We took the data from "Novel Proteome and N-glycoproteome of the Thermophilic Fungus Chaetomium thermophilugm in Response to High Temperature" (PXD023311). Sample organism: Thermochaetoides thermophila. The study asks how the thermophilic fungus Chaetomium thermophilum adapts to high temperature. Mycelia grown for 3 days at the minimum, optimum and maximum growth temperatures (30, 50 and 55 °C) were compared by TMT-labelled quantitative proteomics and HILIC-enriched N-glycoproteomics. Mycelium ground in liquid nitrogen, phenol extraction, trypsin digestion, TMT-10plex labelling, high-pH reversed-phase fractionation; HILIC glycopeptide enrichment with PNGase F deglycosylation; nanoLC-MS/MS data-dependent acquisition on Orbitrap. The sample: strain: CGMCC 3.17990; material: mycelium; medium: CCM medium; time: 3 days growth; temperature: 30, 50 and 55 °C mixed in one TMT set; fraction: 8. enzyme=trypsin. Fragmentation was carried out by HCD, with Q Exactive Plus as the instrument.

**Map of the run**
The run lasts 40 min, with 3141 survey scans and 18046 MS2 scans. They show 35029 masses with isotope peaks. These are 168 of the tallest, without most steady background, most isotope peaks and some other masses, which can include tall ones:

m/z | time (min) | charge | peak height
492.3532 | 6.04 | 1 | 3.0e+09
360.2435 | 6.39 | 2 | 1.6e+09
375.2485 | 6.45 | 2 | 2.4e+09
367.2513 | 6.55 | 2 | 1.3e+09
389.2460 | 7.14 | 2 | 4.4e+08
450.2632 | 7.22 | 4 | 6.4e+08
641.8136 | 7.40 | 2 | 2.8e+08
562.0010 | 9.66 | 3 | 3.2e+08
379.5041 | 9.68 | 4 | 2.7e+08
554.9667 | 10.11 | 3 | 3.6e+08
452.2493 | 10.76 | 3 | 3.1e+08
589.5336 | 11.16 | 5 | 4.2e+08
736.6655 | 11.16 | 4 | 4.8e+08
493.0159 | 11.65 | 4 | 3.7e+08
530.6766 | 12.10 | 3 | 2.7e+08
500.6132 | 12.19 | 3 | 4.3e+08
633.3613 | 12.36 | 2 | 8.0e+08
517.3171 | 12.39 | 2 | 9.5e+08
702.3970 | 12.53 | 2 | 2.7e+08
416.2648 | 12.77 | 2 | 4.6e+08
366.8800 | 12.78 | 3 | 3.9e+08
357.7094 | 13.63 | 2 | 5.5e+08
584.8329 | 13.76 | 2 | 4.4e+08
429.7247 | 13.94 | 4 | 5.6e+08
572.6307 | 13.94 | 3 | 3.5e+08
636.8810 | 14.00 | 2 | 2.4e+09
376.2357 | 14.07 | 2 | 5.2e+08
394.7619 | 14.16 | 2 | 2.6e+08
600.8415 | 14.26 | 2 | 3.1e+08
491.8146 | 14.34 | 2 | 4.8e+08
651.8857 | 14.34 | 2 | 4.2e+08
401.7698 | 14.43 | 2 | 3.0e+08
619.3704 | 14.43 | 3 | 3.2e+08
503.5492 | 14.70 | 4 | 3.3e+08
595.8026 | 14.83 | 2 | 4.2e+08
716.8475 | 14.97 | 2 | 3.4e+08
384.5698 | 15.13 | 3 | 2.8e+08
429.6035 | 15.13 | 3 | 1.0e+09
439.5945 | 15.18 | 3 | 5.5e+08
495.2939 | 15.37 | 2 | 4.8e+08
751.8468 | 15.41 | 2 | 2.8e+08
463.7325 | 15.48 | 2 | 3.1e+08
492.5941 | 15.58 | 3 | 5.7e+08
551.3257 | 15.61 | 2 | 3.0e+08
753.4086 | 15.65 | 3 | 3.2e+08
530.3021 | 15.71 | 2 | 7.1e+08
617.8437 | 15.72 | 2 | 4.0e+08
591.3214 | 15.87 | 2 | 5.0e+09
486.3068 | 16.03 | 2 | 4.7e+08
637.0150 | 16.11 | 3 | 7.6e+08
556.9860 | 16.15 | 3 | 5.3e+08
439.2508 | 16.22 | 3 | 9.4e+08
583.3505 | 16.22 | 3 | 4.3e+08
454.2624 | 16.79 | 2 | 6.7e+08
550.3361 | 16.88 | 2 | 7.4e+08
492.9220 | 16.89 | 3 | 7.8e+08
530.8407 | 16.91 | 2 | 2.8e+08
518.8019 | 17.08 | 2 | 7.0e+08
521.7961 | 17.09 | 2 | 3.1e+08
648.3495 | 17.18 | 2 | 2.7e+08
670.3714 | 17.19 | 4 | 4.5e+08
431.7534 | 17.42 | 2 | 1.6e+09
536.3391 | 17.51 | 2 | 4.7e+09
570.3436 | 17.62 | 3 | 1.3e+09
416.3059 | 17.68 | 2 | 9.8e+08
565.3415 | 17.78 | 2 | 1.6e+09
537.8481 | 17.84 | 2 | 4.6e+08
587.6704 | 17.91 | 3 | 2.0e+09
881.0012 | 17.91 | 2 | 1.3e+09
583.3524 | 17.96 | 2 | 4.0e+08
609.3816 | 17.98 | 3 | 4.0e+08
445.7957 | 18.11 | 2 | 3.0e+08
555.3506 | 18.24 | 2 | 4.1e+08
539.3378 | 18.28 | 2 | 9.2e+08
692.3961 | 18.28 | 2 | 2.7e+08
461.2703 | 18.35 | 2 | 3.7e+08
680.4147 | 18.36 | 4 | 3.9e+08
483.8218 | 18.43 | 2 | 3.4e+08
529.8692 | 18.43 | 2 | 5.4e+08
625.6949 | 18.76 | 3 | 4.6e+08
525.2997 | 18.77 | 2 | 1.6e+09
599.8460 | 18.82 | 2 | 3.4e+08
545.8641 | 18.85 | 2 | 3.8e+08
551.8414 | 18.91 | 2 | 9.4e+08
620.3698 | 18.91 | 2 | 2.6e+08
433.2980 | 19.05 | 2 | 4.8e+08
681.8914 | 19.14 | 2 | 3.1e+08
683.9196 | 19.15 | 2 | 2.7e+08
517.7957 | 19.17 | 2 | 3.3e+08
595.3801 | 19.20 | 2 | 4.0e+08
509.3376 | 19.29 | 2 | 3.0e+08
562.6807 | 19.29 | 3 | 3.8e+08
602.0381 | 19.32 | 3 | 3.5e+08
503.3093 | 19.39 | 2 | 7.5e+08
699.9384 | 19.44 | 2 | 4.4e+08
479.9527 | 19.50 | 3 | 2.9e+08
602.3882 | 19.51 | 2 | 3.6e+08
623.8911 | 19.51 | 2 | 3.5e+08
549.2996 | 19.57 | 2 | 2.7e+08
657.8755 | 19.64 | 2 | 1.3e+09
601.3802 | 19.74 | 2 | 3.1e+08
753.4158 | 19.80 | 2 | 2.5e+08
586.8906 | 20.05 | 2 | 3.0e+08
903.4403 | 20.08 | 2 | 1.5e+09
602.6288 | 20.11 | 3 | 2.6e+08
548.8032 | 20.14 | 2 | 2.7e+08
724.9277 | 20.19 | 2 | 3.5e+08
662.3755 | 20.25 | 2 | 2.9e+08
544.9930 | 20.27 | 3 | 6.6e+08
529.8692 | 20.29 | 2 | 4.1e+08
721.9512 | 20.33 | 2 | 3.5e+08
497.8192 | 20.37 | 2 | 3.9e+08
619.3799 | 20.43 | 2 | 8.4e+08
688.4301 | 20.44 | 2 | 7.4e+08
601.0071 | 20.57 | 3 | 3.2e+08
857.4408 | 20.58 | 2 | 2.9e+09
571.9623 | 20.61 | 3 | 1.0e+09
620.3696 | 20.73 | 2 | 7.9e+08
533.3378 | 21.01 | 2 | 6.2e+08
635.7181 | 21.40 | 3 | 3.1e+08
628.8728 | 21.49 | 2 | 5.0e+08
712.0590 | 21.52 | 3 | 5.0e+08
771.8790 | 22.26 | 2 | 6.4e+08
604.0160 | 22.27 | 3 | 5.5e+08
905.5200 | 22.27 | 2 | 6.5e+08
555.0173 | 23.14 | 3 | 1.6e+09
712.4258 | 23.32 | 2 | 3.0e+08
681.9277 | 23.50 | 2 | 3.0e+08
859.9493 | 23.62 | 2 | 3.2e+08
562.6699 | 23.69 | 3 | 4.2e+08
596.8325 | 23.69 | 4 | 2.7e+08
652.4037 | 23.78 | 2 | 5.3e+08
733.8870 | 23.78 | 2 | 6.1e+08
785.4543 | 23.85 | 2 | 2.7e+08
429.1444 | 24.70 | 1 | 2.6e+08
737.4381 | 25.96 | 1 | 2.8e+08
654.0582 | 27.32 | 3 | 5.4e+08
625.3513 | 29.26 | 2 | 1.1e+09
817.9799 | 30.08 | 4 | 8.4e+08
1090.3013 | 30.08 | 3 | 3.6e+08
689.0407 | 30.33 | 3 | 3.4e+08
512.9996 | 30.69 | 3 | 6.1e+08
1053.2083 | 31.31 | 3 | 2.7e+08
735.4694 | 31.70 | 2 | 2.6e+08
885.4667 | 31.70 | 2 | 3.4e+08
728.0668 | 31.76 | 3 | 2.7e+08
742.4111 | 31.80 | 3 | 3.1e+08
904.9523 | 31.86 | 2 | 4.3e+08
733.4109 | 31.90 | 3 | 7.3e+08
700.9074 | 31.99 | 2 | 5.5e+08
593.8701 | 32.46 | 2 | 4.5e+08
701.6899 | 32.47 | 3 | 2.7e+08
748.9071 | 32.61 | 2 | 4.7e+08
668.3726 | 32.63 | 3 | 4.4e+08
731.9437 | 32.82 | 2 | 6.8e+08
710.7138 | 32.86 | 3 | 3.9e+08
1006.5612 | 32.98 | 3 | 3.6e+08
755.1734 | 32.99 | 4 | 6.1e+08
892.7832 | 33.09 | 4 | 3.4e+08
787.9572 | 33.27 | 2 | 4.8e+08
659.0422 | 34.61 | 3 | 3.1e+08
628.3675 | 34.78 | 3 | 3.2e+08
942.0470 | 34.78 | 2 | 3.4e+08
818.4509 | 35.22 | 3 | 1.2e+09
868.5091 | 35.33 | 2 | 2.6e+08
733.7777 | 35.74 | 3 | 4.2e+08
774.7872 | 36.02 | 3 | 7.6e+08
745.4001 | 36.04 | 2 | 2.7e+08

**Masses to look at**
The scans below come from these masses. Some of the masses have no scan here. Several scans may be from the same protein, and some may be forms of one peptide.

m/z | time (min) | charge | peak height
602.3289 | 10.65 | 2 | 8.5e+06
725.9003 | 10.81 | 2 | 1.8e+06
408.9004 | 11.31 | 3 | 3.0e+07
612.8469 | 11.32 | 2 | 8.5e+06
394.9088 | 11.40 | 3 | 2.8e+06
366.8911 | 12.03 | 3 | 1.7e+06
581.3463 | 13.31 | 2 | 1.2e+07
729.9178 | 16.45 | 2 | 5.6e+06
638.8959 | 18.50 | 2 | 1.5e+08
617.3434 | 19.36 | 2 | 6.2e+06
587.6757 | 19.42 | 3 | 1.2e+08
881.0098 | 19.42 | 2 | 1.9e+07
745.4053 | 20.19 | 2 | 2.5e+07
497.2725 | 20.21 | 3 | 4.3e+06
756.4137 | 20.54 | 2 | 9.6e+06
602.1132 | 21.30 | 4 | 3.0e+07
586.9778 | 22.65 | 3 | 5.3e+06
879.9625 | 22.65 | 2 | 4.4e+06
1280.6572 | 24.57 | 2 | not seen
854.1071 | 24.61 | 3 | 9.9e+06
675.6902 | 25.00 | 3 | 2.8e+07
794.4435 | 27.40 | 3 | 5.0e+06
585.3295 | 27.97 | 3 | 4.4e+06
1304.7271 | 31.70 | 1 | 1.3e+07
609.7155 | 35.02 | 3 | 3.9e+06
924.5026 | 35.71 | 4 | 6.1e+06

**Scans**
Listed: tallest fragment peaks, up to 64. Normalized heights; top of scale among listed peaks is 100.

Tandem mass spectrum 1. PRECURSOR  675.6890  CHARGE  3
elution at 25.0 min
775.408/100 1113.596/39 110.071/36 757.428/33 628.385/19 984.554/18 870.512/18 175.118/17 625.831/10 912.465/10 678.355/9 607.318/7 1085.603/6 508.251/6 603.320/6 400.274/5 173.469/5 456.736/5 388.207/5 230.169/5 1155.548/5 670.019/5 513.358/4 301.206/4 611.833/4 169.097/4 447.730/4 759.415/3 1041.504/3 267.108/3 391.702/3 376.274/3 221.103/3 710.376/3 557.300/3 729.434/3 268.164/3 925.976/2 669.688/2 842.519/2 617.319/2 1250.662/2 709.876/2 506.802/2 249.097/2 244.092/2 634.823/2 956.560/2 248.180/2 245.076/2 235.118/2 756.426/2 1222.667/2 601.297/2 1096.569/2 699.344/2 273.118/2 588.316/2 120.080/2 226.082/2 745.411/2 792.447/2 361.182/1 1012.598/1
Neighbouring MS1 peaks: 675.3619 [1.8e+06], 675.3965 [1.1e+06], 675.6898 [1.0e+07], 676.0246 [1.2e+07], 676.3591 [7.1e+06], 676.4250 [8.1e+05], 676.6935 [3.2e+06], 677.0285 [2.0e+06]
Peptide: [TMT6plex]-AVLDELNEHPAVFADR (confident)
Fragment assignments:
| m/z | ion |
|---|---|
| 110.071 | Imm-H |
| 120.080 | Imm-F |
| 169.097 | int PA |
| 175.118 | y1+ |
| 226.082 | int NE-H2O |
| 230.169 | whole tag |
| 235.118 | int HP |
| 244.092 | int NE |
| 245.076 | int DE |
| 249.097 | int EH-H2O |
| 267.108 | int EH |
| 268.164 | int PAV |
| 273.118 | y2-NH3+ |
| 301.206 | b1+ |
| 361.182 | y3+ |
| 388.207 | y7++ |
| 400.274 | b2+ |
| 447.730 | y8-H2O++ |
| 456.736 | y8++ |
| 508.251 | y4+ |
| 513.358 | b3+ |
| 601.297 | int PAVFAD |
| 607.318 | y5+ |
| 617.319 | b9-NH3++ |
| 625.831 | b9++ |
| 628.385 | b4+ |
| 634.823 | y11++ |
| 669.688 | parent-H2O+++ |
| 670.019 | parent-NH3+++ |
| 678.355 | y6+ |
| 699.344 | y12++ |
| 709.876 | b11++ |
| 710.376 | b11++ isotope |
| 729.434 | a5+ |
| 757.428 | b5+ |
| 759.415 | b12++ |
| 775.408 | y7+ |
| 842.519 | a6+ |
| 870.512 | b6+ |
| 912.465 | y8+ |
| 925.976 | b15++ |
| 956.560 | a7+ |
| 984.554 | b7+ |
| 1041.504 | y9+ |
| 1085.603 | a8+ |
| 1096.569 | b8-NH3+ |
| 1113.596 | b8+ |
| 1155.548 | y10+ |
| 1222.667 | a9+ |
| 1250.662 | b9+ |

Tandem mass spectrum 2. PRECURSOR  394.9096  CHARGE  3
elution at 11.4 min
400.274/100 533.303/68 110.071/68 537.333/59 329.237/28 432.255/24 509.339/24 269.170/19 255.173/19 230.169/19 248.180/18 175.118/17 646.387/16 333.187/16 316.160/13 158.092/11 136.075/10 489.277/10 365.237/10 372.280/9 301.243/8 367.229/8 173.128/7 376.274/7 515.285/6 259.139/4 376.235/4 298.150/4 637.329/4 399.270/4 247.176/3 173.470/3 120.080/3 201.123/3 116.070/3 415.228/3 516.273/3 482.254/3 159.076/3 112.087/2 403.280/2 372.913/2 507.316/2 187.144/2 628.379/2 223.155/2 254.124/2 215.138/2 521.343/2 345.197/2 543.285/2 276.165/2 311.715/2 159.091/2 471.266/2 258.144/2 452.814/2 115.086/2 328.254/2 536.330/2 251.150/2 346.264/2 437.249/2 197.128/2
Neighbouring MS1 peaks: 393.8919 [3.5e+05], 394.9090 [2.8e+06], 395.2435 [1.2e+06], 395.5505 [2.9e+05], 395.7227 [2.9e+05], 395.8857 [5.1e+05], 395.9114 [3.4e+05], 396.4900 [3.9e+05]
Peptide: [TMT6plex]-VAHITVGTR (confident)
Fragment assignments:
| m/z | ion |
|---|---|
| 110.071 | Imm-H |
| 112.087 | Imm-R-NH3 |
| 158.092 | y1-NH3+ |
| 159.076 | int GT |
| 173.128 | int TV-CO |
| 175.118 | y1+ |
| 187.144 | int IT-CO |
| 197.128 | int IT-H2O |
| 201.123 | int TV |
| 215.138 | int IT |
| 223.155 | int HI-CO |
| 230.169 | whole tag |
| 251.150 | int HI |
| 258.144 | int TVG |
| 259.139 | y2-NH3+ |
| 269.170 | b3++ |
| 276.165 | y2+ |
| 301.243 | a1+ |
| 316.160 | y3-NH3+ |
| 329.237 | b1+ |
| 333.187 | y3+ |
| 367.229 | b5-H2O++ |
| 372.280 | a2+ |
| 376.235 | b5++ |
| 400.274 | b2+ |
| 415.228 | y4-NH3+ |
| 432.255 | y4+ |
| 509.339 | a3+ |
| 516.273 | y5-NH3+ |
| 533.303 | y5+ |
| 537.333 | b3+ |
| 628.379 | y6-H2O+ |
| 646.387 | y6+ |

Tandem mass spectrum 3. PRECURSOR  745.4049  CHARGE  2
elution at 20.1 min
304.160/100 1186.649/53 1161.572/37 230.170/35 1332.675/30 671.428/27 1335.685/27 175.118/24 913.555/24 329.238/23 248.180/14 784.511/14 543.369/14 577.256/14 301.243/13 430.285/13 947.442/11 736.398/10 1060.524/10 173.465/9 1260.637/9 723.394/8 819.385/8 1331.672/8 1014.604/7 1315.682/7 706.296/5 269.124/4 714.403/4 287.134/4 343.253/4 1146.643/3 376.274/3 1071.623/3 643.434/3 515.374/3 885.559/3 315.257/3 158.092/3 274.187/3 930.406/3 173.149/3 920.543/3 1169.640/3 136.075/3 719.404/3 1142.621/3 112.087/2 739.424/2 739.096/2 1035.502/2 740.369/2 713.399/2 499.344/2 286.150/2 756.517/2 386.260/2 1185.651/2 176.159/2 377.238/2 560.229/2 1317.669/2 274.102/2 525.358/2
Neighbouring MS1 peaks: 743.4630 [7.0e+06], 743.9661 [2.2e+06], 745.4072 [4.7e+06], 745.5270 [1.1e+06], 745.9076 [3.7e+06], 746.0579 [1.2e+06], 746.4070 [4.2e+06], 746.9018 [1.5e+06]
Peptide: [TMT6plex]-VTLQLETGDER (confident)
Fragment assignments:
| m/z | ion |
|---|---|
| 112.087 | Imm-R-NH3 |
| 158.092 | y1-NH3+ |
| 175.118 | y1+ |
| 230.170 | whole tag |
| 274.102 | int TGD |
| 286.150 | y2-H2O+ |
| 287.134 | y2-NH3+ |
| 301.243 | a1+ |
| 304.160 | y2+ |
| 329.238 | b1+ |
| 430.285 | b2+ |
| 515.374 | a3+ |
| 525.358 | b3-H2O+ |
| 543.369 | b3+ |
| 560.229 | y5-NH3+ |
| 577.256 | y5+ |
| 643.434 | a4+ |
| 671.428 | b4+ |
| 706.296 | y6+ |
| 736.398 | parent-H2O++ |
| 756.517 | a5+ |
| 784.511 | b5+ |
| 819.385 | y7+ |
| 885.559 | a6+ |
| 913.555 | b6+ |
| 930.406 | y8-NH3+ |
| 947.442 | y8+ |
| 1014.604 | b7+ |
| 1060.524 | y9+ |
| 1071.623 | b8+ |
| 1161.572 | y10+ |
| 1186.649 | b9+ |
| 1315.682 | b10+ |

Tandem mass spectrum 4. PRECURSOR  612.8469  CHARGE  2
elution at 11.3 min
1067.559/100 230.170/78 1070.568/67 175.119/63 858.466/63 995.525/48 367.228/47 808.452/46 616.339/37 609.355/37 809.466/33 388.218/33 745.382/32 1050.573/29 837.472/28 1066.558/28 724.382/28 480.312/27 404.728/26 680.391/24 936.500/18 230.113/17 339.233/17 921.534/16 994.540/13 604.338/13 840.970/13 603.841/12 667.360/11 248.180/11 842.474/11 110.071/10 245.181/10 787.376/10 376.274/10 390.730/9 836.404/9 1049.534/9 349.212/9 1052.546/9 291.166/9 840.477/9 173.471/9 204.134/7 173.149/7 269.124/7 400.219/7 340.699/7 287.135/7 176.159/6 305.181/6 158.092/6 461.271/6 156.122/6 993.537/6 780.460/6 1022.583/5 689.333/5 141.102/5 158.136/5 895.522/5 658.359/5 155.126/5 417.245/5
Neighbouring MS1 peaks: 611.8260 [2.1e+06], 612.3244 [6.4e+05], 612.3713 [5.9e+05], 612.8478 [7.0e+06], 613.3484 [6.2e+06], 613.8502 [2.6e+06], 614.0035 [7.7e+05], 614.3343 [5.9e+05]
Peptide: [TMT6plex]-HLEAQLER (confident)
Fragment assignments:
| m/z | ion |
|---|---|
| 110.071 | Imm-H |
| 158.092 | y1-NH3+ |
| 175.119 | y1+ |
| 230.170 | whole tag |
| 287.135 | y2-NH3+ |
| 339.233 | a1+ |
| 340.699 | b4++ |
| 367.228 | b1+ |
| 400.219 | y3-NH3+ |
| 404.728 | b5++ |
| 417.245 | y3+ |
| 461.271 | b6++ |
| 480.312 | b2+ |
| 603.841 | parent-H2O++ |
| 604.338 | parent-NH3++ |
| 609.355 | b3+ |
| 616.339 | y5+ |
| 680.391 | b4+ |
| 745.382 | y6+ |
| 780.460 | a5+ |
| 808.452 | b5+ |
| 858.466 | y7+ |
| 921.534 | b6+ |
| 1022.583 | a7+ |
| 1050.573 | b7+ |

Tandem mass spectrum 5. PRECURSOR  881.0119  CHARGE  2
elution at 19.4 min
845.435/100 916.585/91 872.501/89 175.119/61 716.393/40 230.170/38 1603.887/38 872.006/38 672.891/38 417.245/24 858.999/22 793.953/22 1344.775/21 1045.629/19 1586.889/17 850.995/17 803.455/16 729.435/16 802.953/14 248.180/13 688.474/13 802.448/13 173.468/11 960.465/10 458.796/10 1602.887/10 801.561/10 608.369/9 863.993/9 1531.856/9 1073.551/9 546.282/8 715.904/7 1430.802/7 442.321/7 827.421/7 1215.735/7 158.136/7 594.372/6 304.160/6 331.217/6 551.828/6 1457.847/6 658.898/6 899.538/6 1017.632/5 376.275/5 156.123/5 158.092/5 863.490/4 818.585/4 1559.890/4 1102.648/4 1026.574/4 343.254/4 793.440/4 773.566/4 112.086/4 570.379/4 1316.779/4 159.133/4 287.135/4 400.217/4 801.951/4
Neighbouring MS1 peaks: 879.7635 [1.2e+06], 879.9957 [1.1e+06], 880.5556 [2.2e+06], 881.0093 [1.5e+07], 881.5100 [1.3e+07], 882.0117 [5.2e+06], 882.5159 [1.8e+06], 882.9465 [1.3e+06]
Peptide: [TMT6plex]-TK[TMT6plex]LDEGLELER (confident)
Fragment assignments:
| m/z | ion |
|---|---|
| 112.086 | Imm-R-NH3 |
| 158.092 | y1-NH3+ |
| 175.119 | y1+ |
| 230.170 | whole tag |
| 287.135 | y2-NH3+ |
| 304.160 | y2+ |
| 331.217 | b1+ |
| 400.217 | y3-NH3+ |
| 417.245 | y3+ |
| 546.282 | y4+ |
| 551.828 | b6++ |
| 608.369 | b7++ |
| 672.891 | b8++ |
| 688.474 | b2+ |
| 715.904 | y10++ |
| 716.393 | y6+ |
| 729.435 | b9++ |
| 773.566 | a3+ |
| 793.953 | b10++ |
| 801.561 | b3+ |
| 827.421 | y7-H2O+ |
| 845.435 | y7+ |
| 872.006 | parent-H2O++ |
| 872.501 | parent-NH3++ |
| 916.585 | b4+ |
| 960.465 | y8+ |
| 1017.632 | a5+ |
| 1045.629 | b5+ |
| 1073.551 | y9+ |
| 1102.648 | b6+ |
| 1215.735 | b7+ |
| 1316.779 | a8+ |
| 1344.775 | b8+ |
| 1430.802 | y10+ |
| 1457.847 | b9+ |
| 1586.889 | b10+ |

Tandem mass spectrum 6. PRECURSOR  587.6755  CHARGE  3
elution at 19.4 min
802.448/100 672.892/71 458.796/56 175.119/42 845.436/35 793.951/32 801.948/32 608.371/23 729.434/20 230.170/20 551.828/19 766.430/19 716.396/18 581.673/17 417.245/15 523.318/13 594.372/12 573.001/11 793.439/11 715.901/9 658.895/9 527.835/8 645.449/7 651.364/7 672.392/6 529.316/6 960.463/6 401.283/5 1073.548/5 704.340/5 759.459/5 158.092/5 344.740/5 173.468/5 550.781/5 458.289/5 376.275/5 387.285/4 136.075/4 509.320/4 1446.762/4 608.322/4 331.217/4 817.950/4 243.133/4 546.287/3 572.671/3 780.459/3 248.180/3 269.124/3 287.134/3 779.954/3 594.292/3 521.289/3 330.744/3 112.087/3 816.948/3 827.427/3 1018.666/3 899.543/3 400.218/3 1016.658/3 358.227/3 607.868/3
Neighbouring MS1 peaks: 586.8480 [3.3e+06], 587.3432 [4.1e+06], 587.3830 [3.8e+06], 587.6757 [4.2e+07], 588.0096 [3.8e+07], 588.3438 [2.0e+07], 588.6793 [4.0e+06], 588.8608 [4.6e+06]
Same neutral mass as scan 5, in a different charge state and at about the same time. The peaks in common include that scan's y1+, y3+, y4+, y6+, y7+, y8+, y9+ and y10++.
Peptide: [TMT6plex]-TK[TMT6plex]LDEGLELER (confident)
Fragment assignments:
| m/z | ion |
|---|---|
| 112.087 | Imm-R-NH3 |
| 158.092 | y1-NH3+ |
| 175.119 | y1+ |
| 230.170 | whole tag |
| 243.133 | int LE |
| 287.134 | y2-NH3+ |
| 331.217 | b1+ |
| 344.740 | b2++ |
| 400.218 | y3-NH3+ |
| 401.283 | b3++ |
| 417.245 | y3+ |
| 458.796 | b4++ |
| 523.318 | b5++ |
| 546.287 | y4+ |
| 551.828 | b6++ |
| 581.673 | parent-H2O+++ |
| 608.371 | b7++ |
| 672.892 | b8++ |
| 715.901 | y10++ |
| 716.396 | y6+ |
| 729.434 | b9++ |
| 793.951 | b10++ |
| 827.427 | y7-H2O+ |
| 845.436 | y7+ |
| 960.463 | y8+ |
| 1073.548 | y9+ |

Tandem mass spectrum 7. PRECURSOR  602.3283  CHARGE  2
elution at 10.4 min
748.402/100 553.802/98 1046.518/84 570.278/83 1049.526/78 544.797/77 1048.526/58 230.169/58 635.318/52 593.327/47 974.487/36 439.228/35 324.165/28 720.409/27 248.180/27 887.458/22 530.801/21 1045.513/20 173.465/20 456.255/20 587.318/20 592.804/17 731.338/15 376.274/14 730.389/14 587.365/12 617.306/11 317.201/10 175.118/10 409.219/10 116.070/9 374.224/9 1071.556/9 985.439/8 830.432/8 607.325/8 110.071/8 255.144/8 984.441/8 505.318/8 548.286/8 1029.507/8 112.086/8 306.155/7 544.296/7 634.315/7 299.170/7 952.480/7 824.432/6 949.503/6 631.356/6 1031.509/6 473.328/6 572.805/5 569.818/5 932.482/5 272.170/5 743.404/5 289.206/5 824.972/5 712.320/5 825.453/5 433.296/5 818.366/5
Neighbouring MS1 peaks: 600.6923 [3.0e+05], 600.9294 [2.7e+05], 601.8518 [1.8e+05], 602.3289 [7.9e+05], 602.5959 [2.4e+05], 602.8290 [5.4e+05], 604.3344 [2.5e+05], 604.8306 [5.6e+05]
Peptide: [TMT6plex]-STSTAAPSPR (fairly confident)
Fragment assignments:
| m/z | ion |
|---|---|
| 112.086 | Imm-R-NH3 |
| 175.118 | y1+ |
| 230.169 | whole tag |
| 255.144 | y2-NH3+ |
| 272.170 | y2+ |
| 289.206 | a1+ |
| 317.201 | b1+ |
| 439.228 | y4-NH3+ |
| 456.255 | y4+ |
| 593.327 | parent-H2O++ |
| 720.409 | a6+ |
| 730.389 | b6-H2O+ |
| 748.402 | b6+ |
| 887.458 | y9+ |
| 932.482 | b8+ |

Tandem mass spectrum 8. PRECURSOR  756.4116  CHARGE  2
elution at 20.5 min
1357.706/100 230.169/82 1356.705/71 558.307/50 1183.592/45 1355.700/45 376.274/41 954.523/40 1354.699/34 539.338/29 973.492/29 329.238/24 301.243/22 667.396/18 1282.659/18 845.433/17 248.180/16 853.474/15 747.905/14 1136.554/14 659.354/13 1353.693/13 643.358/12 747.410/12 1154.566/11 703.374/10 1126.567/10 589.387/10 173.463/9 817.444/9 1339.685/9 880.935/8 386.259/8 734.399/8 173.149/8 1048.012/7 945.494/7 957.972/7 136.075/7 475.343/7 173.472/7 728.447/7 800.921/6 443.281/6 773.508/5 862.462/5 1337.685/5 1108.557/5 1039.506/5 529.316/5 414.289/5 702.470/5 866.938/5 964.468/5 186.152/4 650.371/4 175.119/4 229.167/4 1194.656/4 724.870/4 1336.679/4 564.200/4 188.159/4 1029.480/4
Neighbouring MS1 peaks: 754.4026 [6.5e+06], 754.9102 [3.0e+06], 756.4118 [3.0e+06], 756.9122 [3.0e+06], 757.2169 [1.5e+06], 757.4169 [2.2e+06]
Peptide: [TMT6plex]-VGGDTWQYK[TMT6plex] (confident)
Fragment assignments:
| m/z | ion |
|---|---|
| 136.075 | Imm-Y |
| 230.169 | whole tag |
| 301.243 | a1+ |
| 329.238 | b1+ |
| 376.274 | y1+ |
| 386.259 | b2+ |
| 443.281 | b3+ |
| 539.338 | y2+ |
| 558.307 | b4+ |
| 650.371 | y3-NH3+ |
| 659.354 | b5+ |
| 667.396 | y3+ |
| 747.410 | parent-H2O++ |
| 747.905 | parent-NH3++ |
| 817.444 | a6+ |
| 845.433 | b6+ |
| 853.474 | y4+ |
| 945.494 | a7+ |
| 954.523 | y5+ |
| 973.492 | b7+ |
| 1108.557 | y7-H2O+ |
| 1126.567 | y7+ |
| 1136.554 | b8+ |
| 1183.592 | y8+ |

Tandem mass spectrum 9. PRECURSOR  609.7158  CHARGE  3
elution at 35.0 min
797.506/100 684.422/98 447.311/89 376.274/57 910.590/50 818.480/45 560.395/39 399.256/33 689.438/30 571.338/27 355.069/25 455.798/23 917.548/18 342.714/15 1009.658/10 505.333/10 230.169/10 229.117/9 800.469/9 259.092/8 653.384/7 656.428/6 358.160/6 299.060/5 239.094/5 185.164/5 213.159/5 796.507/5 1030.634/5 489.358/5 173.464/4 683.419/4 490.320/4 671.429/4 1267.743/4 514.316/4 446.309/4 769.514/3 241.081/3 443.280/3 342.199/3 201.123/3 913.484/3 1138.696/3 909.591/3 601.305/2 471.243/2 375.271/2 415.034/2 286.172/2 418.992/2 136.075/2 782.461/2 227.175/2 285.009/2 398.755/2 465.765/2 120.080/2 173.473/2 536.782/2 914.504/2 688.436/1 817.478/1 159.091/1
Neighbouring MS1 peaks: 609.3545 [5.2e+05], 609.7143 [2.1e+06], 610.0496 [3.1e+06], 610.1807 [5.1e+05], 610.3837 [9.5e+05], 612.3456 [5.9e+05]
Peptide: [TMT6plex]-GGVAGLILVEELAK[TMT6plex] (confident)
Fragment assignments:
| m/z | ion |
|---|---|
| 185.164 | int LV-CO |
| 201.123 | int VE-CO |
| 213.159 | int LV |
| 227.175 | int LI |
| 229.117 | int VE |
| 230.169 | whole tag |
| 241.081 | int EE-H2O |
| 259.092 | int EE |
| 342.199 | int LVE |
| 358.160 | int VEE |
| 376.274 | y1+ |
| 443.280 | b3+ |
| 447.311 | y2+ |
| 471.243 | int LVEE |
| 514.316 | b4+ |
| 560.395 | y3+ |
| 571.338 | b5+ |
| 656.428 | a6+ |
| 671.429 | y4-H2O+ |
| 684.422 | b6+ |
| 689.438 | y4+ |
| 769.514 | a7+ |
| 797.506 | b7+ |
| 800.469 | y5-H2O+ |
| 818.480 | y5+ |
| 910.590 | b8+ |
| 917.548 | y6+ |
| 1009.658 | b9+ |
| 1030.634 | y7+ |
| 1138.696 | b10+ |
| 1267.743 | b11+ |

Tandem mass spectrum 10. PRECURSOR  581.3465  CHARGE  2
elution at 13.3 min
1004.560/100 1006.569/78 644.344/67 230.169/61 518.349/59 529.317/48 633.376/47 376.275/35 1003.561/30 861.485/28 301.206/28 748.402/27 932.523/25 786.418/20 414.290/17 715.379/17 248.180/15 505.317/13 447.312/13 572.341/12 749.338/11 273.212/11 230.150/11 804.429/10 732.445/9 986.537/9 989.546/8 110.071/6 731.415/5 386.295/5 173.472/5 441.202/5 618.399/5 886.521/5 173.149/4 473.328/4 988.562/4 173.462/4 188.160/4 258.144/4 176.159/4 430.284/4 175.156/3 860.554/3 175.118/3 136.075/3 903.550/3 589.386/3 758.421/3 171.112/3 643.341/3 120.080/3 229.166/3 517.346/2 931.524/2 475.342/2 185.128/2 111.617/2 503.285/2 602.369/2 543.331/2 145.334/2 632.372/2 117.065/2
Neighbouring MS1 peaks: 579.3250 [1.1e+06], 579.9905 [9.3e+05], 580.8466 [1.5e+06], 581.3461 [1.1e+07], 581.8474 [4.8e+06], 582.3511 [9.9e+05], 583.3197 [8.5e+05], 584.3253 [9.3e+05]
Peptide: [TMT6plex]-ALDDAAK[TMT6plex] (confident)
Fragment assignments:
| m/z | ion |
|---|---|
| 230.169 | whole tag |
| 273.212 | a1+ |
| 301.206 | b1+ |
| 376.275 | y1+ |
| 386.295 | a2+ |
| 414.290 | b2+ |
| 430.284 | y2-NH3+ |
| 447.312 | y2+ |
| 518.349 | y3+ |
| 529.317 | b3+ |
| 572.341 | parent-H2O++ |
| 633.376 | y4+ |
| 644.344 | b4+ |
| 715.379 | b5+ |
| 748.402 | y5+ |
| 758.421 | a6+ |
| 786.418 | b6+ |
| 861.485 | y6+ |

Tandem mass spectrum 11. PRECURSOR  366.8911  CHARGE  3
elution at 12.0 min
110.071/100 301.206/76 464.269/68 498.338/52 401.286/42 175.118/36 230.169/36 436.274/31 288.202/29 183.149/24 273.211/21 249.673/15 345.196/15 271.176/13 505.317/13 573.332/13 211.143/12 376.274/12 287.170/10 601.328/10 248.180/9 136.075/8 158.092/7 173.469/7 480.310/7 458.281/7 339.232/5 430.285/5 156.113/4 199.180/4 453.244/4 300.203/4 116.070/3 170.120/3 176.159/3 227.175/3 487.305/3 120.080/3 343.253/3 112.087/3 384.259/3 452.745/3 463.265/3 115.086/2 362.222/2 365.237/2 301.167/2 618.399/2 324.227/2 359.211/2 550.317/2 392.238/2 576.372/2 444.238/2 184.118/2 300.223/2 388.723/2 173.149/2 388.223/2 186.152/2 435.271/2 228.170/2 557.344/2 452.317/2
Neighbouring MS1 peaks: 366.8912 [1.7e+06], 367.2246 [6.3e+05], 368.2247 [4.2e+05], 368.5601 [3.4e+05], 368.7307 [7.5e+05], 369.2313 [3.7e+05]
Peptide: [TMT6plex]-AYHPILR (confident)
Fragment assignments:
| m/z | ion |
|---|---|
| 110.071 | Imm-H |
| 112.087 | Imm-R-NH3 |
| 136.075 | Imm-Y |
| 158.092 | y1-NH3+ |
| 175.118 | y1+ |
| 183.149 | int PI-CO |
| 199.180 | int IL-CO |
| 211.143 | int PI |
| 227.175 | int IL |
| 230.169 | whole tag |
| 249.673 | y4++ |
| 271.176 | y2-NH3+ |
| 273.211 | a1+ |
| 288.202 | y2+ |
| 301.167 | b3++ |
| 301.206 | b1+ |
| 324.227 | int PIL |
| 384.259 | y3-NH3+ |
| 401.286 | y3+ |
| 436.274 | a2+ |
| 464.269 | b2+ |
| 498.338 | y4+ |
| 573.332 | a3+ |
| 601.328 | b3+ |

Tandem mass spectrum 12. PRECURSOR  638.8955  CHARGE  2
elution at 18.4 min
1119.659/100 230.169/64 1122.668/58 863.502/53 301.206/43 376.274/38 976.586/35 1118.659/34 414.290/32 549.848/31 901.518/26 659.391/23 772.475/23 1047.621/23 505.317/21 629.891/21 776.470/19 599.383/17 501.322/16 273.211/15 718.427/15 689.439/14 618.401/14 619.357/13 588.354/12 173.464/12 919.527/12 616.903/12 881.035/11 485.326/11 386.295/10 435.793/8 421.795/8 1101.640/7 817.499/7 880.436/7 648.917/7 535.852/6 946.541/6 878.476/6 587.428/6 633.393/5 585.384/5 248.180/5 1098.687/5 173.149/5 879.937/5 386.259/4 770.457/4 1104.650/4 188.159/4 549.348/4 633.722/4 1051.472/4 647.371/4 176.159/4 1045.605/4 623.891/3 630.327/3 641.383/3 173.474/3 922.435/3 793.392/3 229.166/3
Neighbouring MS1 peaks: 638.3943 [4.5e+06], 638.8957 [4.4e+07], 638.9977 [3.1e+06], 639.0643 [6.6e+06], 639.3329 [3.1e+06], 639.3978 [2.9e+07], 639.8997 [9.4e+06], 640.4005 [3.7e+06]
Peptide: [TMT6plex]-AISSALEK[TMT6plex] (confident)
Fragment assignments:
| m/z | ion |
|---|---|
| 230.169 | whole tag |
| 273.211 | a1+ |
| 301.206 | b1+ |
| 376.274 | y1+ |
| 386.295 | a2+ |
| 414.290 | b2+ |
| 501.322 | b3+ |
| 505.317 | y2+ |
| 588.354 | b4+ |
| 618.401 | y3+ |
| 629.891 | parent-H2O++ |
| 641.383 | b5-H2O+ |
| 659.391 | b5+ |
| 689.439 | y4+ |
| 772.475 | b6+ |
| 776.470 | y5+ |
| 863.502 | y6+ |
| 901.518 | b7+ |
| 976.586 | y7+ |

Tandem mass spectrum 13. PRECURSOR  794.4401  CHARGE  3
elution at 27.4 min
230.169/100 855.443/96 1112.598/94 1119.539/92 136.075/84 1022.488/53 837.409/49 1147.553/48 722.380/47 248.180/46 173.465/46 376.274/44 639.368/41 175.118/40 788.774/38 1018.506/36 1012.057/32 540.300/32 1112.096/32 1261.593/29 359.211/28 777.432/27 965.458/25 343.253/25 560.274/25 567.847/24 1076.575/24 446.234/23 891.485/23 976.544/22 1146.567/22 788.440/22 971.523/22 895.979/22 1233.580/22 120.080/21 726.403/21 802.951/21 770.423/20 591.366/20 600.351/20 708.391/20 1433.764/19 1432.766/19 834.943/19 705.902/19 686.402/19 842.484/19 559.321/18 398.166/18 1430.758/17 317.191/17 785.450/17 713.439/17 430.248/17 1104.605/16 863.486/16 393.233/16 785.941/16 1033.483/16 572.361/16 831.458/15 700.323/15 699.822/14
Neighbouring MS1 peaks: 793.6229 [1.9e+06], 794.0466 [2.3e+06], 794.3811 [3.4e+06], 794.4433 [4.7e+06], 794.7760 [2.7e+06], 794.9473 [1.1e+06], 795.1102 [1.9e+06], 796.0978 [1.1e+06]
Peptide: [TMT6plex]-EAGLLEEFEK[TMT6plex]GETGGK[TMT6plex] (confident)
Fragment assignments:
| m/z | ion |
|---|---|
| 120.080 | Imm-F |
| 230.169 | whole tag |
| 359.211 | b1+ |
| 376.274 | y1+ |
| 430.248 | b2+ |
| 567.847 | y7++ |
| 572.361 | a4+ |
| 591.366 | y4+ |
| 600.351 | b4+ |
| 705.902 | y9++ |
| 713.439 | b5+ |
| 770.423 | y10++ |
| 777.432 | y6+ |
| 788.440 | parent-H2O+++ |
| 788.774 | parent-NH3+++ |
| 802.951 | b10++ |
| 831.458 | b11++ |
| 834.943 | y11++ |
| 842.484 | b6+ |
| 891.485 | y12++ |
| 895.979 | b12++ |
| 971.523 | b7+ |
| 976.544 | y14++ |
| 1012.057 | y15++ |
Probable second peptide in the scan: [TMT6plex]-YFVSEYENPGQDYIEAAR, charge 3, m/z 794.05; its peaks: y1+ 175.118, y3+ 317.191, y4+ 446.234, b2+ 540.300, y5+ 559.321, b3+ 639.368, y6+ 722.380, b4+ 726.403, y7+ 837.409, b5+ 855.443, b6+ 1018.506, y9+ 1022.488, y10+ 1119.539, b7+ 1147.553, y11+ 1233.580, b8+ 1261.593

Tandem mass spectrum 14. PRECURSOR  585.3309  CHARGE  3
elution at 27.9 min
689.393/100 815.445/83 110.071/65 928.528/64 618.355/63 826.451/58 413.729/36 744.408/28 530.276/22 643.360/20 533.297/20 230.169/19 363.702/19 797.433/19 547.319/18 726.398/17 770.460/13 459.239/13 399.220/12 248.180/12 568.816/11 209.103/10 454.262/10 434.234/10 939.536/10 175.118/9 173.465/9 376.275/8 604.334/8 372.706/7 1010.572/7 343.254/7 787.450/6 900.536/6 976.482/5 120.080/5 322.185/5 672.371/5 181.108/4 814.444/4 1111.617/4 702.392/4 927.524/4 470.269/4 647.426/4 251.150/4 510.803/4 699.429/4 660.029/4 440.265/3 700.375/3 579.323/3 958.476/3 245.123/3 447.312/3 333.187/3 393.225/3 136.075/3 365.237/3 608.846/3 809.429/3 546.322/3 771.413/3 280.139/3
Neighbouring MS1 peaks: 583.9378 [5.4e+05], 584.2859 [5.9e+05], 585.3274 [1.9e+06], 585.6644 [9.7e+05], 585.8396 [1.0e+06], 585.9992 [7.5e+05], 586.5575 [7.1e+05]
Peptide: [TMT6plex]-NDALTAIHAALTASR (confident)
Fragment assignments:
| m/z | ion |
|---|---|
| 110.071 | Imm-H |
| 175.118 | y1+ |
| 181.108 | int HA-CO |
| 209.103 | int HA |
| 230.169 | whole tag |
| 245.123 | y2-NH3+ |
| 251.150 | int IH |
| 280.139 | int HAA |
| 322.185 | int AIH |
| 333.187 | y3+ |
| 393.225 | int AIHA |
| 413.729 | y8++ |
| 434.234 | y4+ |
| 459.239 | b2+ |
| 470.269 | y9++ |
| 530.276 | b3+ |
| 533.297 | b8++ |
| 547.319 | y5+ |
| 568.816 | b9++ |
| 579.323 | parent-H2O+++ |
| 604.334 | b10++ |
| 618.355 | y6+ |
| 643.360 | b4+ |
| 672.371 | y7-NH3+ |
| 689.393 | y7+ |
| 702.392 | b12-H2O++ |
| 726.398 | b5-H2O+ |
| 744.408 | b5+ |
| 787.450 | a6+ |
| 797.433 | b6-H2O+ |
| 809.429 | y8-NH3+ |
| 815.445 | b6+ |
| 826.451 | y8+ |
| 900.536 | a7+ |
| 928.528 | b7+ |
| 939.536 | y9+ |
| 1010.572 | y10+ |
| 1111.617 | y11+ |

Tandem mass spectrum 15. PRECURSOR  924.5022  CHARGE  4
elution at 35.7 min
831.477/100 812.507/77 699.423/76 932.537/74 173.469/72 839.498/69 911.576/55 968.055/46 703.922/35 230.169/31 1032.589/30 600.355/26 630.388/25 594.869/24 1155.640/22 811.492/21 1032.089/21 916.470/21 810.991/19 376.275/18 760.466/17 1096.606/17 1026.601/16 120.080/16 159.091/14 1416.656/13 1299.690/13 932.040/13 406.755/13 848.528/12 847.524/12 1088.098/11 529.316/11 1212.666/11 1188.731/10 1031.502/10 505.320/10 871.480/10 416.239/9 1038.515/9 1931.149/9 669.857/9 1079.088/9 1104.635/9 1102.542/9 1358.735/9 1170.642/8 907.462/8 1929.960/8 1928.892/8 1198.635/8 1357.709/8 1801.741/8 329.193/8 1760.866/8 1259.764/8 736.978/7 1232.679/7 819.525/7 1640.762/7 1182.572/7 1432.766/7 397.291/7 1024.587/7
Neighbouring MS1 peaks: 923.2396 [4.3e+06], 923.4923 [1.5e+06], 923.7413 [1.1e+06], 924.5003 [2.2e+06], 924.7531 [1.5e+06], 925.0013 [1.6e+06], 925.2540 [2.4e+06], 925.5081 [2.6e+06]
Peptide: [TMT6plex]-EGIAVIVDEGSGFEQAWGTLFAK[TMT6plex]PGTAEK[TMT6plex] (confident)
Fragment assignments:
| m/z | ion |
|---|---|
| 120.080 | Imm-F |
| 159.091 | Imm-W |
| 230.169 | whole tag |
| 376.275 | y1+ |
| 505.320 | y2+ |
| 529.316 | b3+ |
| 594.869 | y7++ |
| 600.355 | b4+ |
| 630.388 | y8++ |
| 699.423 | b5+ |
| 703.922 | y9++ |
| 760.466 | y10++ |
| 810.991 | y11++ |
| 811.492 | y11++ isotope |
| 812.507 | b6+ |
| 831.477 | y6+ |
| 839.498 | y12++ |
| 911.576 | b7+ |
| 932.537 | y13++ |
| 968.055 | y14++ |
| 1026.601 | b8+ |
| 1032.089 | y15++ |
| 1032.589 | y15++ isotope |
| 1088.098 | y16-NH3++ |
| 1096.606 | y16++ |
| 1155.640 | b9+ |
| 1188.731 | y7+ |
| 1212.666 | b10+ |
| 1259.764 | y8+ |
| 1299.690 | b11+ |
| 1432.766 | b23++ |

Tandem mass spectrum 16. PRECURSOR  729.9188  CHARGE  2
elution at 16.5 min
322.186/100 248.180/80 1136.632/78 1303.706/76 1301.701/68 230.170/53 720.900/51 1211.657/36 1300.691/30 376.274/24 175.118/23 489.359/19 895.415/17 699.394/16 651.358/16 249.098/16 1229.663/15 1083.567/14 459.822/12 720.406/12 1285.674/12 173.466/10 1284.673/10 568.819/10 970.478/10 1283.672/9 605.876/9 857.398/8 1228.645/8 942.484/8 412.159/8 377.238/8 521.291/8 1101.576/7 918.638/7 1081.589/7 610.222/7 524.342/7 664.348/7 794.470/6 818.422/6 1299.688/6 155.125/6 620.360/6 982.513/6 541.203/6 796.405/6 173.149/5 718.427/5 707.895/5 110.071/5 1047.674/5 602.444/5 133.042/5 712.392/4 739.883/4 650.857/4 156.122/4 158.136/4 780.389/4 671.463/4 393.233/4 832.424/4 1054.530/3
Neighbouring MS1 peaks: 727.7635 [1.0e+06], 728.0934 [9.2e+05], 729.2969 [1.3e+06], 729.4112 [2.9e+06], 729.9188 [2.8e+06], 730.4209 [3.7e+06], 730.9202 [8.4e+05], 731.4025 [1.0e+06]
Peptide: no reliable match

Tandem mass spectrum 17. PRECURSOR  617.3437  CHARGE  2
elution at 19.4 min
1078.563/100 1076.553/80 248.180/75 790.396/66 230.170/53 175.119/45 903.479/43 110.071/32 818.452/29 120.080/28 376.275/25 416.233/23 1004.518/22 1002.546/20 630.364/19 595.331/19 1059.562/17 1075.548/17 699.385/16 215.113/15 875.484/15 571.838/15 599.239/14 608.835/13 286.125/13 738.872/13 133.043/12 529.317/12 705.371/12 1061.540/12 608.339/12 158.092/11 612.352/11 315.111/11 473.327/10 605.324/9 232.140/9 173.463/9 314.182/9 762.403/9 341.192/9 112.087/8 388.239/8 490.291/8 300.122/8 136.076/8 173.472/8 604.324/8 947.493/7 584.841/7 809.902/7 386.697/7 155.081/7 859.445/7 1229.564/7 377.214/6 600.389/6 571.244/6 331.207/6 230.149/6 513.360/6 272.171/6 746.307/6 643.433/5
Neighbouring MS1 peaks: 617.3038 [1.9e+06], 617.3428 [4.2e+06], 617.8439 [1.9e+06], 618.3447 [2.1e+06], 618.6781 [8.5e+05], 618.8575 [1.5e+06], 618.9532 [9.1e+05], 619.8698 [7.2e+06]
Peptide: [TMT6plex]-GELTC[Carbamidomethyl]IVGR (confident)
Fragment assignments:
| m/z | ion |
|---|---|
| 112.087 | Imm-R-NH3 |
| 133.043 | Imm-C(cam) |
| 158.092 | y1-NH3+ |
| 175.119 | y1+ |
| 215.113 | y2-NH3+ |
| 230.170 | whole tag |
| 232.140 | y2+ |
| 314.182 | y3-NH3+ |
| 331.207 | y3+ |
| 388.239 | a2+ |
| 416.233 | b2+ |
| 529.317 | b3+ |
| 604.324 | y5+ |
| 608.339 | parent-H2O++ |
| 608.835 | parent-NH3++ |
| 612.352 | b4-H2O+ |
| 630.364 | b4+ |
| 705.371 | y6+ |
| 762.403 | a5+ |
| 790.396 | b5+ |
| 818.452 | y7+ |
| 875.484 | a6+ |
| 903.479 | b6+ |
| 947.493 | y8+ |
| 1002.546 | b7+ |
| 1059.562 | b8+ |

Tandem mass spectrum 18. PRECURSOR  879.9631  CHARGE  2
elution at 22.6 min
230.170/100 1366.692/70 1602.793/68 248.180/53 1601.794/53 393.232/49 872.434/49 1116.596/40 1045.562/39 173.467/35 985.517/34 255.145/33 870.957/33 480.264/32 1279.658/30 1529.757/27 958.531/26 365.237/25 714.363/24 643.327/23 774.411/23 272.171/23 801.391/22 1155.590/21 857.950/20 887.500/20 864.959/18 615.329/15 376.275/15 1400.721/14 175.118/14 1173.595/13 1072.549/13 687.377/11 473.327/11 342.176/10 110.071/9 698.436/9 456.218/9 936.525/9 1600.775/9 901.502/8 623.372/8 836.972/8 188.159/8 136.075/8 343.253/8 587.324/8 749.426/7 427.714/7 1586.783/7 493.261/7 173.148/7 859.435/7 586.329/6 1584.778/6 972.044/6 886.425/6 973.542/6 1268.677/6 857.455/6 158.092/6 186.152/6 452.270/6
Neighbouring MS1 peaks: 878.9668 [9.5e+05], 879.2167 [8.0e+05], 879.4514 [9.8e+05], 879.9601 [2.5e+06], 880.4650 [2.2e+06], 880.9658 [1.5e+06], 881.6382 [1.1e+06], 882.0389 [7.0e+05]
Peptide: [TMT6plex]-YSYASAISTINSPR (confident)
Fragment assignments:
| m/z | ion |
|---|---|
| 136.075 | Imm-Y |
| 158.092 | y1-NH3+ |
| 175.118 | y1+ |
| 230.170 | whole tag |
| 255.145 | y2-NH3+ |
| 272.171 | y2+ |
| 342.176 | y3-NH3+ |
| 365.237 | a1+ |
| 393.232 | b1+ |
| 452.270 | a2+ |
| 456.218 | y4-NH3+ |
| 480.264 | b2+ |
| 586.329 | y5+ |
| 615.329 | a3+ |
| 643.327 | b3+ |
| 687.377 | y6+ |
| 714.363 | b4+ |
| 774.411 | y7+ |
| 801.391 | b5+ |
| 870.957 | parent-H2O++ |
| 872.434 | b6+ |
| 887.500 | y8+ |
| 958.531 | y9+ |
| 985.517 | b7+ |
| 1045.562 | y10+ |
| 1072.549 | b8+ |
| 1116.596 | y11+ |
| 1155.590 | b9-H2O+ |
| 1173.595 | b9+ |
| 1268.677 | b10-H2O+ |
| 1279.658 | y12+ |
| 1366.692 | y13+ |
| 1400.721 | b11+ |

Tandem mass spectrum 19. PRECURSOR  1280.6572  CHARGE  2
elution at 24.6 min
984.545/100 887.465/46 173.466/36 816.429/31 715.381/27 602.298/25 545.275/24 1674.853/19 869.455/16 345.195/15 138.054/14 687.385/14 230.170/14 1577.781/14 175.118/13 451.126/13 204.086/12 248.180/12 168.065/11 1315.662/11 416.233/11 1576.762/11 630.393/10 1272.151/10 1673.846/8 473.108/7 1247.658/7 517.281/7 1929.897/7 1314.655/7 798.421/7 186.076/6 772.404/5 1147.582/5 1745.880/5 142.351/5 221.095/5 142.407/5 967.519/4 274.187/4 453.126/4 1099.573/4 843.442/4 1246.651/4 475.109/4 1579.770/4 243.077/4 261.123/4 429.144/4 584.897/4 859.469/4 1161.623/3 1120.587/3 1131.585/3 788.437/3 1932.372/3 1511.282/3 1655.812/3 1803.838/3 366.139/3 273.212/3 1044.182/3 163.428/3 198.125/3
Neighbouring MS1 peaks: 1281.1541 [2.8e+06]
Peptide: [TMT6plex]-DAEGLTAPYVSQDPQETAALVR (confident)
Fragment assignments:
| m/z | ion |
|---|---|
| 175.118 | y1+ |
| 230.170 | whole tag |
| 261.123 | int PY |
| 274.187 | y2+ |
| 345.195 | b1+ |
| 416.233 | b2+ |
| 517.281 | a3+ |
| 545.275 | b3+ |
| 602.298 | b4+ |
| 630.393 | y6+ |
| 687.385 | a5+ |
| 715.381 | b5+ |
| 788.437 | a6+ |
| 798.421 | b6-H2O+ |
| 816.429 | b6+ |
| 859.469 | a7+ |
| 869.455 | b7-H2O+ |
| 887.465 | b7+ |
| 967.519 | y9-NH3+ |
| 984.545 | y9+ |
| 1099.573 | y10+ |
| 1147.582 | b9+ |
| 1246.651 | b10+ |
| 1272.151 | parent-NH3++ |
| 1314.655 | y12+ |
| 1315.662 | b11-H2O+ |
| 1576.762 | b13+ |
| 1655.812 | b14-H2O+ |

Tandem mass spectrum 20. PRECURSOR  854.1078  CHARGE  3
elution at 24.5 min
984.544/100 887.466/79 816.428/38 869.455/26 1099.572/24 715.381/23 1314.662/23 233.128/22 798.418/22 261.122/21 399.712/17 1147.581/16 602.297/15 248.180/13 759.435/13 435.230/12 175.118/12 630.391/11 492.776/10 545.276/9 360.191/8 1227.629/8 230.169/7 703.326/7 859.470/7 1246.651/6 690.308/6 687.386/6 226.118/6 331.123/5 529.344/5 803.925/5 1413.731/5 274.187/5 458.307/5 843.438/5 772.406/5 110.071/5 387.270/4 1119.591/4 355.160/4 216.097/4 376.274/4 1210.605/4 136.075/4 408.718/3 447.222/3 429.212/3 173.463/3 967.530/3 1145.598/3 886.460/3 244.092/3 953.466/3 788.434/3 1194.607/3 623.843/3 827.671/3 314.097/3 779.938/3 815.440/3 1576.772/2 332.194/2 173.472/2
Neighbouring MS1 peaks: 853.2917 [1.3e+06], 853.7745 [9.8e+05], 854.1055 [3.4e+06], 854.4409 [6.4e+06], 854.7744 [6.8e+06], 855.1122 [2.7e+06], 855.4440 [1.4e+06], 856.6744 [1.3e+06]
The same neutral mass as scan 19, at another charge and at about the same time. Recurring here: that scan's b10+, b13+, y1+, y2+, y6+, y9+, y10+ and y12+.
Peptide: [TMT6plex]-DAEGLTAPYVSQDPQETAALVR (confident)
Fragment assignments:
| m/z | ion |
|---|---|
| 136.075 | Imm-Y |
| 175.118 | y1+ |
| 216.097 | int SQ |
| 226.118 | int PQ |
| 230.169 | whole tag |
| 233.128 | int PY-CO |
| 244.092 | int QD |
| 261.122 | int PY |
| 274.187 | y2+ |
| 331.123 | int SQD |
| 355.160 | int PQE |
| 360.191 | int PYV |
| 387.270 | y3+ |
| 447.222 | int PYVS |
| 458.307 | y4+ |
| 492.776 | y9++ |
| 529.344 | y5+ |
| 545.276 | b3+ |
| 602.297 | b4+ |
| 630.391 | y6+ |
| 687.386 | a5+ |
| 690.308 | int PYVSQD |
| 715.381 | b5+ |
| 759.435 | y7+ |
| 788.434 | a6+ |
| 798.418 | b6-H2O+ |
| 816.428 | b6+ |
| 859.470 | a7+ |
| 869.455 | b7-H2O+ |
| 887.466 | b7+ |
| 984.544 | y9+ |
| 1099.572 | y10+ |
| 1119.591 | a9+ |
| 1147.581 | b9+ |
| 1210.605 | y11-NH3+ |
| 1227.629 | y11+ |
| 1246.651 | b10+ |
| 1314.662 | y12+ |
| 1413.731 | y13+ |
| 1576.772 | b13+ |

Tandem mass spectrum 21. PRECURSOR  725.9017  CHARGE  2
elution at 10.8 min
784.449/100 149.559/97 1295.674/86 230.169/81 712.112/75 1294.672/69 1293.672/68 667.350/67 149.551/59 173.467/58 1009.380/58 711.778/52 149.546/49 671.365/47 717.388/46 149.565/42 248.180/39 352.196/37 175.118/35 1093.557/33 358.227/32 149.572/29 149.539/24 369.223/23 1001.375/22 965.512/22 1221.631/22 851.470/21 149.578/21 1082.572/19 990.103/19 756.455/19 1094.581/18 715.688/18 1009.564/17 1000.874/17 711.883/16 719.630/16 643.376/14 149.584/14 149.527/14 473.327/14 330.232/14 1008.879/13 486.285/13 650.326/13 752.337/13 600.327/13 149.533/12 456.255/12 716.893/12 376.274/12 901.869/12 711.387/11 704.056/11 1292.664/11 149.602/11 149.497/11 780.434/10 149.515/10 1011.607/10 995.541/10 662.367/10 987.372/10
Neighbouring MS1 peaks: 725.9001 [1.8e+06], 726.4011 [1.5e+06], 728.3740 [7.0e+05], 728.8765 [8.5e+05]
Peptide: [TMT6plex]-QQNAIPNSPPR (confident)
Fragment assignments:
| m/z | ion |
|---|---|
| 175.118 | y1+ |
| 230.169 | whole tag |
| 330.232 | a1+ |
| 352.196 | y3-NH3+ |
| 358.227 | b1+ |
| 369.223 | y3+ |
| 456.255 | y4+ |
| 486.285 | b2+ |
| 600.327 | b3+ |
| 650.326 | y6-NH3+ |
| 667.350 | y6+ |
| 671.365 | b4+ |
| 716.893 | parent-H2O++ |
| 717.388 | parent-NH3++ |
| 756.455 | a5+ |
| 780.434 | y7+ |
| 784.449 | b5+ |
| 851.470 | y8+ |
| 965.512 | y9+ |
| 995.541 | b7+ |
| 1082.572 | b8+ |

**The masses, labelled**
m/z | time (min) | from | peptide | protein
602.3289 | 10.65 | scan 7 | [TMT6plex]-STSTAAPSPR | non-specific serine/threonine protein kinase (G0SA62)
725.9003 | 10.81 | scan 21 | [TMT6plex]-QQNAIPNSPPR | Putative GTP binding protein (G0S131)
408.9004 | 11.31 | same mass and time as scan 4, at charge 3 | [TMT6plex]-HLEAQLER | tRNA ligase (G0S6G2)
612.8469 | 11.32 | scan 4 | [TMT6plex]-HLEAQLER | tRNA ligase (G0S6G2)
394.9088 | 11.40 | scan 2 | [TMT6plex]-VAHITVGTR | tRNA ligase (G0S6G2)
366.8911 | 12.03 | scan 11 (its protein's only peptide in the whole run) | [TMT6plex]-AYHPILR | Zn(2)-C6 fungal-type domain-containing protein (G0S4G2) (rests on one peptide)
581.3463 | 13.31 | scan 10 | [TMT6plex]-ALDDAAK[TMT6plex] | tRNA ligase (G0S6G2)
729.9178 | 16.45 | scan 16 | unlabelled | -
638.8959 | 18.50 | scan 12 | [TMT6plex]-AISSALEK[TMT6plex] | glutamate-5-semialdehyde dehydrogenase (G0SDE5)
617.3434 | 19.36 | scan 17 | [TMT6plex]-GELTC[Carbamidomethyl]IVGR | Putative resistance protein (G0S691)
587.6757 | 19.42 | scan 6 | [TMT6plex]-TK[TMT6plex]LDEGLELER | glutamate-5-semialdehyde dehydrogenase (G0SDE5)
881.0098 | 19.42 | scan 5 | [TMT6plex]-TK[TMT6plex]LDEGLELER | glutamate-5-semialdehyde dehydrogenase (G0SDE5)
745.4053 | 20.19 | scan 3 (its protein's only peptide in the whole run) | [TMT6plex]-VTLQLETGDER | Uncharacterized protein (G0SC49) (rests on one peptide)
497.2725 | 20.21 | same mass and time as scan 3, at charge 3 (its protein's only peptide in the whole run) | [TMT6plex]-VTLQLETGDER | Uncharacterized protein (G0SC49) (rests on one peptide)
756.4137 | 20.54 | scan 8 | [TMT6plex]-VGGDTWQYK[TMT6plex] | non-specific serine/threonine protein kinase (G0SA62)
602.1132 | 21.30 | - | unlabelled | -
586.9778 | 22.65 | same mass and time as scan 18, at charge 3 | [TMT6plex]-YSYASAISTINSPR | Putative GTP binding protein (G0S131)
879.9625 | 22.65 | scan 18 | [TMT6plex]-YSYASAISTINSPR | Putative GTP binding protein (G0S131)
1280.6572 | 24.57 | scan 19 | [TMT6plex]-DAEGLTAPYVSQDPQETAALVR | tRNA ligase (G0S6G2)
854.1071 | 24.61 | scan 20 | [TMT6plex]-DAEGLTAPYVSQDPQETAALVR | tRNA ligase (G0S6G2)
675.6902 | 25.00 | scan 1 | [TMT6plex]-AVLDELNEHPAVFADR | tRNA ligase (G0S6G2)
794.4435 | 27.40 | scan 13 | [TMT6plex]-EAGLLEEFEK[TMT6plex]GETGGK[TMT6plex] | Putative resistance protein (G0S691)
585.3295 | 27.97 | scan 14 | [TMT6plex]-NDALTAIHAALTASR | glutamate-5-semialdehyde dehydrogenase (G0SDE5)
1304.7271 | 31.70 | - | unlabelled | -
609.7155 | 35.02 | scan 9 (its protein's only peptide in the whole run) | [TMT6plex]-GGVAGLILVEELAK[TMT6plex] | Putative fructosyl amino acid protein (G0SAL5) (rests on one peptide)
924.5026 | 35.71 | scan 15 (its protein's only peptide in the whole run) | [TMT6plex]-EGIAVIVDEGSGFEQAWGTLFAK[TMT6plex]PGTAEK[TMT6plex] | Peptidase M20 dimerisation domain-containing protein (G0S4V5) (rests on one peptide)

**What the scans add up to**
- Scans 1, 2, 4, 10, 19 and 20: 5 peptides of tRNA ligase (CTHT_0034810, G0S6G2, Chaetomium thermophilum). These scans cover residues 25-53, 189-196, 463-478 and 790-798 of its 846 residues.
- Scans 5, 6, 12 and 14: 3 peptides of glutamate-5-semialdehyde dehydrogenase (CTHT_0051500, G0SDE5, Chaetomium thermophilum). These scans cover residues 31-45, 108-118 and 169-176 of its 447 residues.
- Scans 7 and 8: 2 peptides of non-specific serine/threonine protein kinase (CTHT_0041130, G0SA62, Chaetomium thermophilum). These scans cover residues 58-67 and 833-841 of its 853 residues.
- Scans 13 and 17: 2 peptides of Putative resistance protein (CTHT_0025910, G0S691, Chaetomium thermophilum). These scans cover residues 670-678 and 1548-1563 of its 1571 residues.
- Scans 18 and 21: 2 peptides of Putative GTP binding protein (CTHT_0012160, G0S131, Chaetomium thermophilum). These scans cover residues 33-43 and 123-136 of its 525 residues.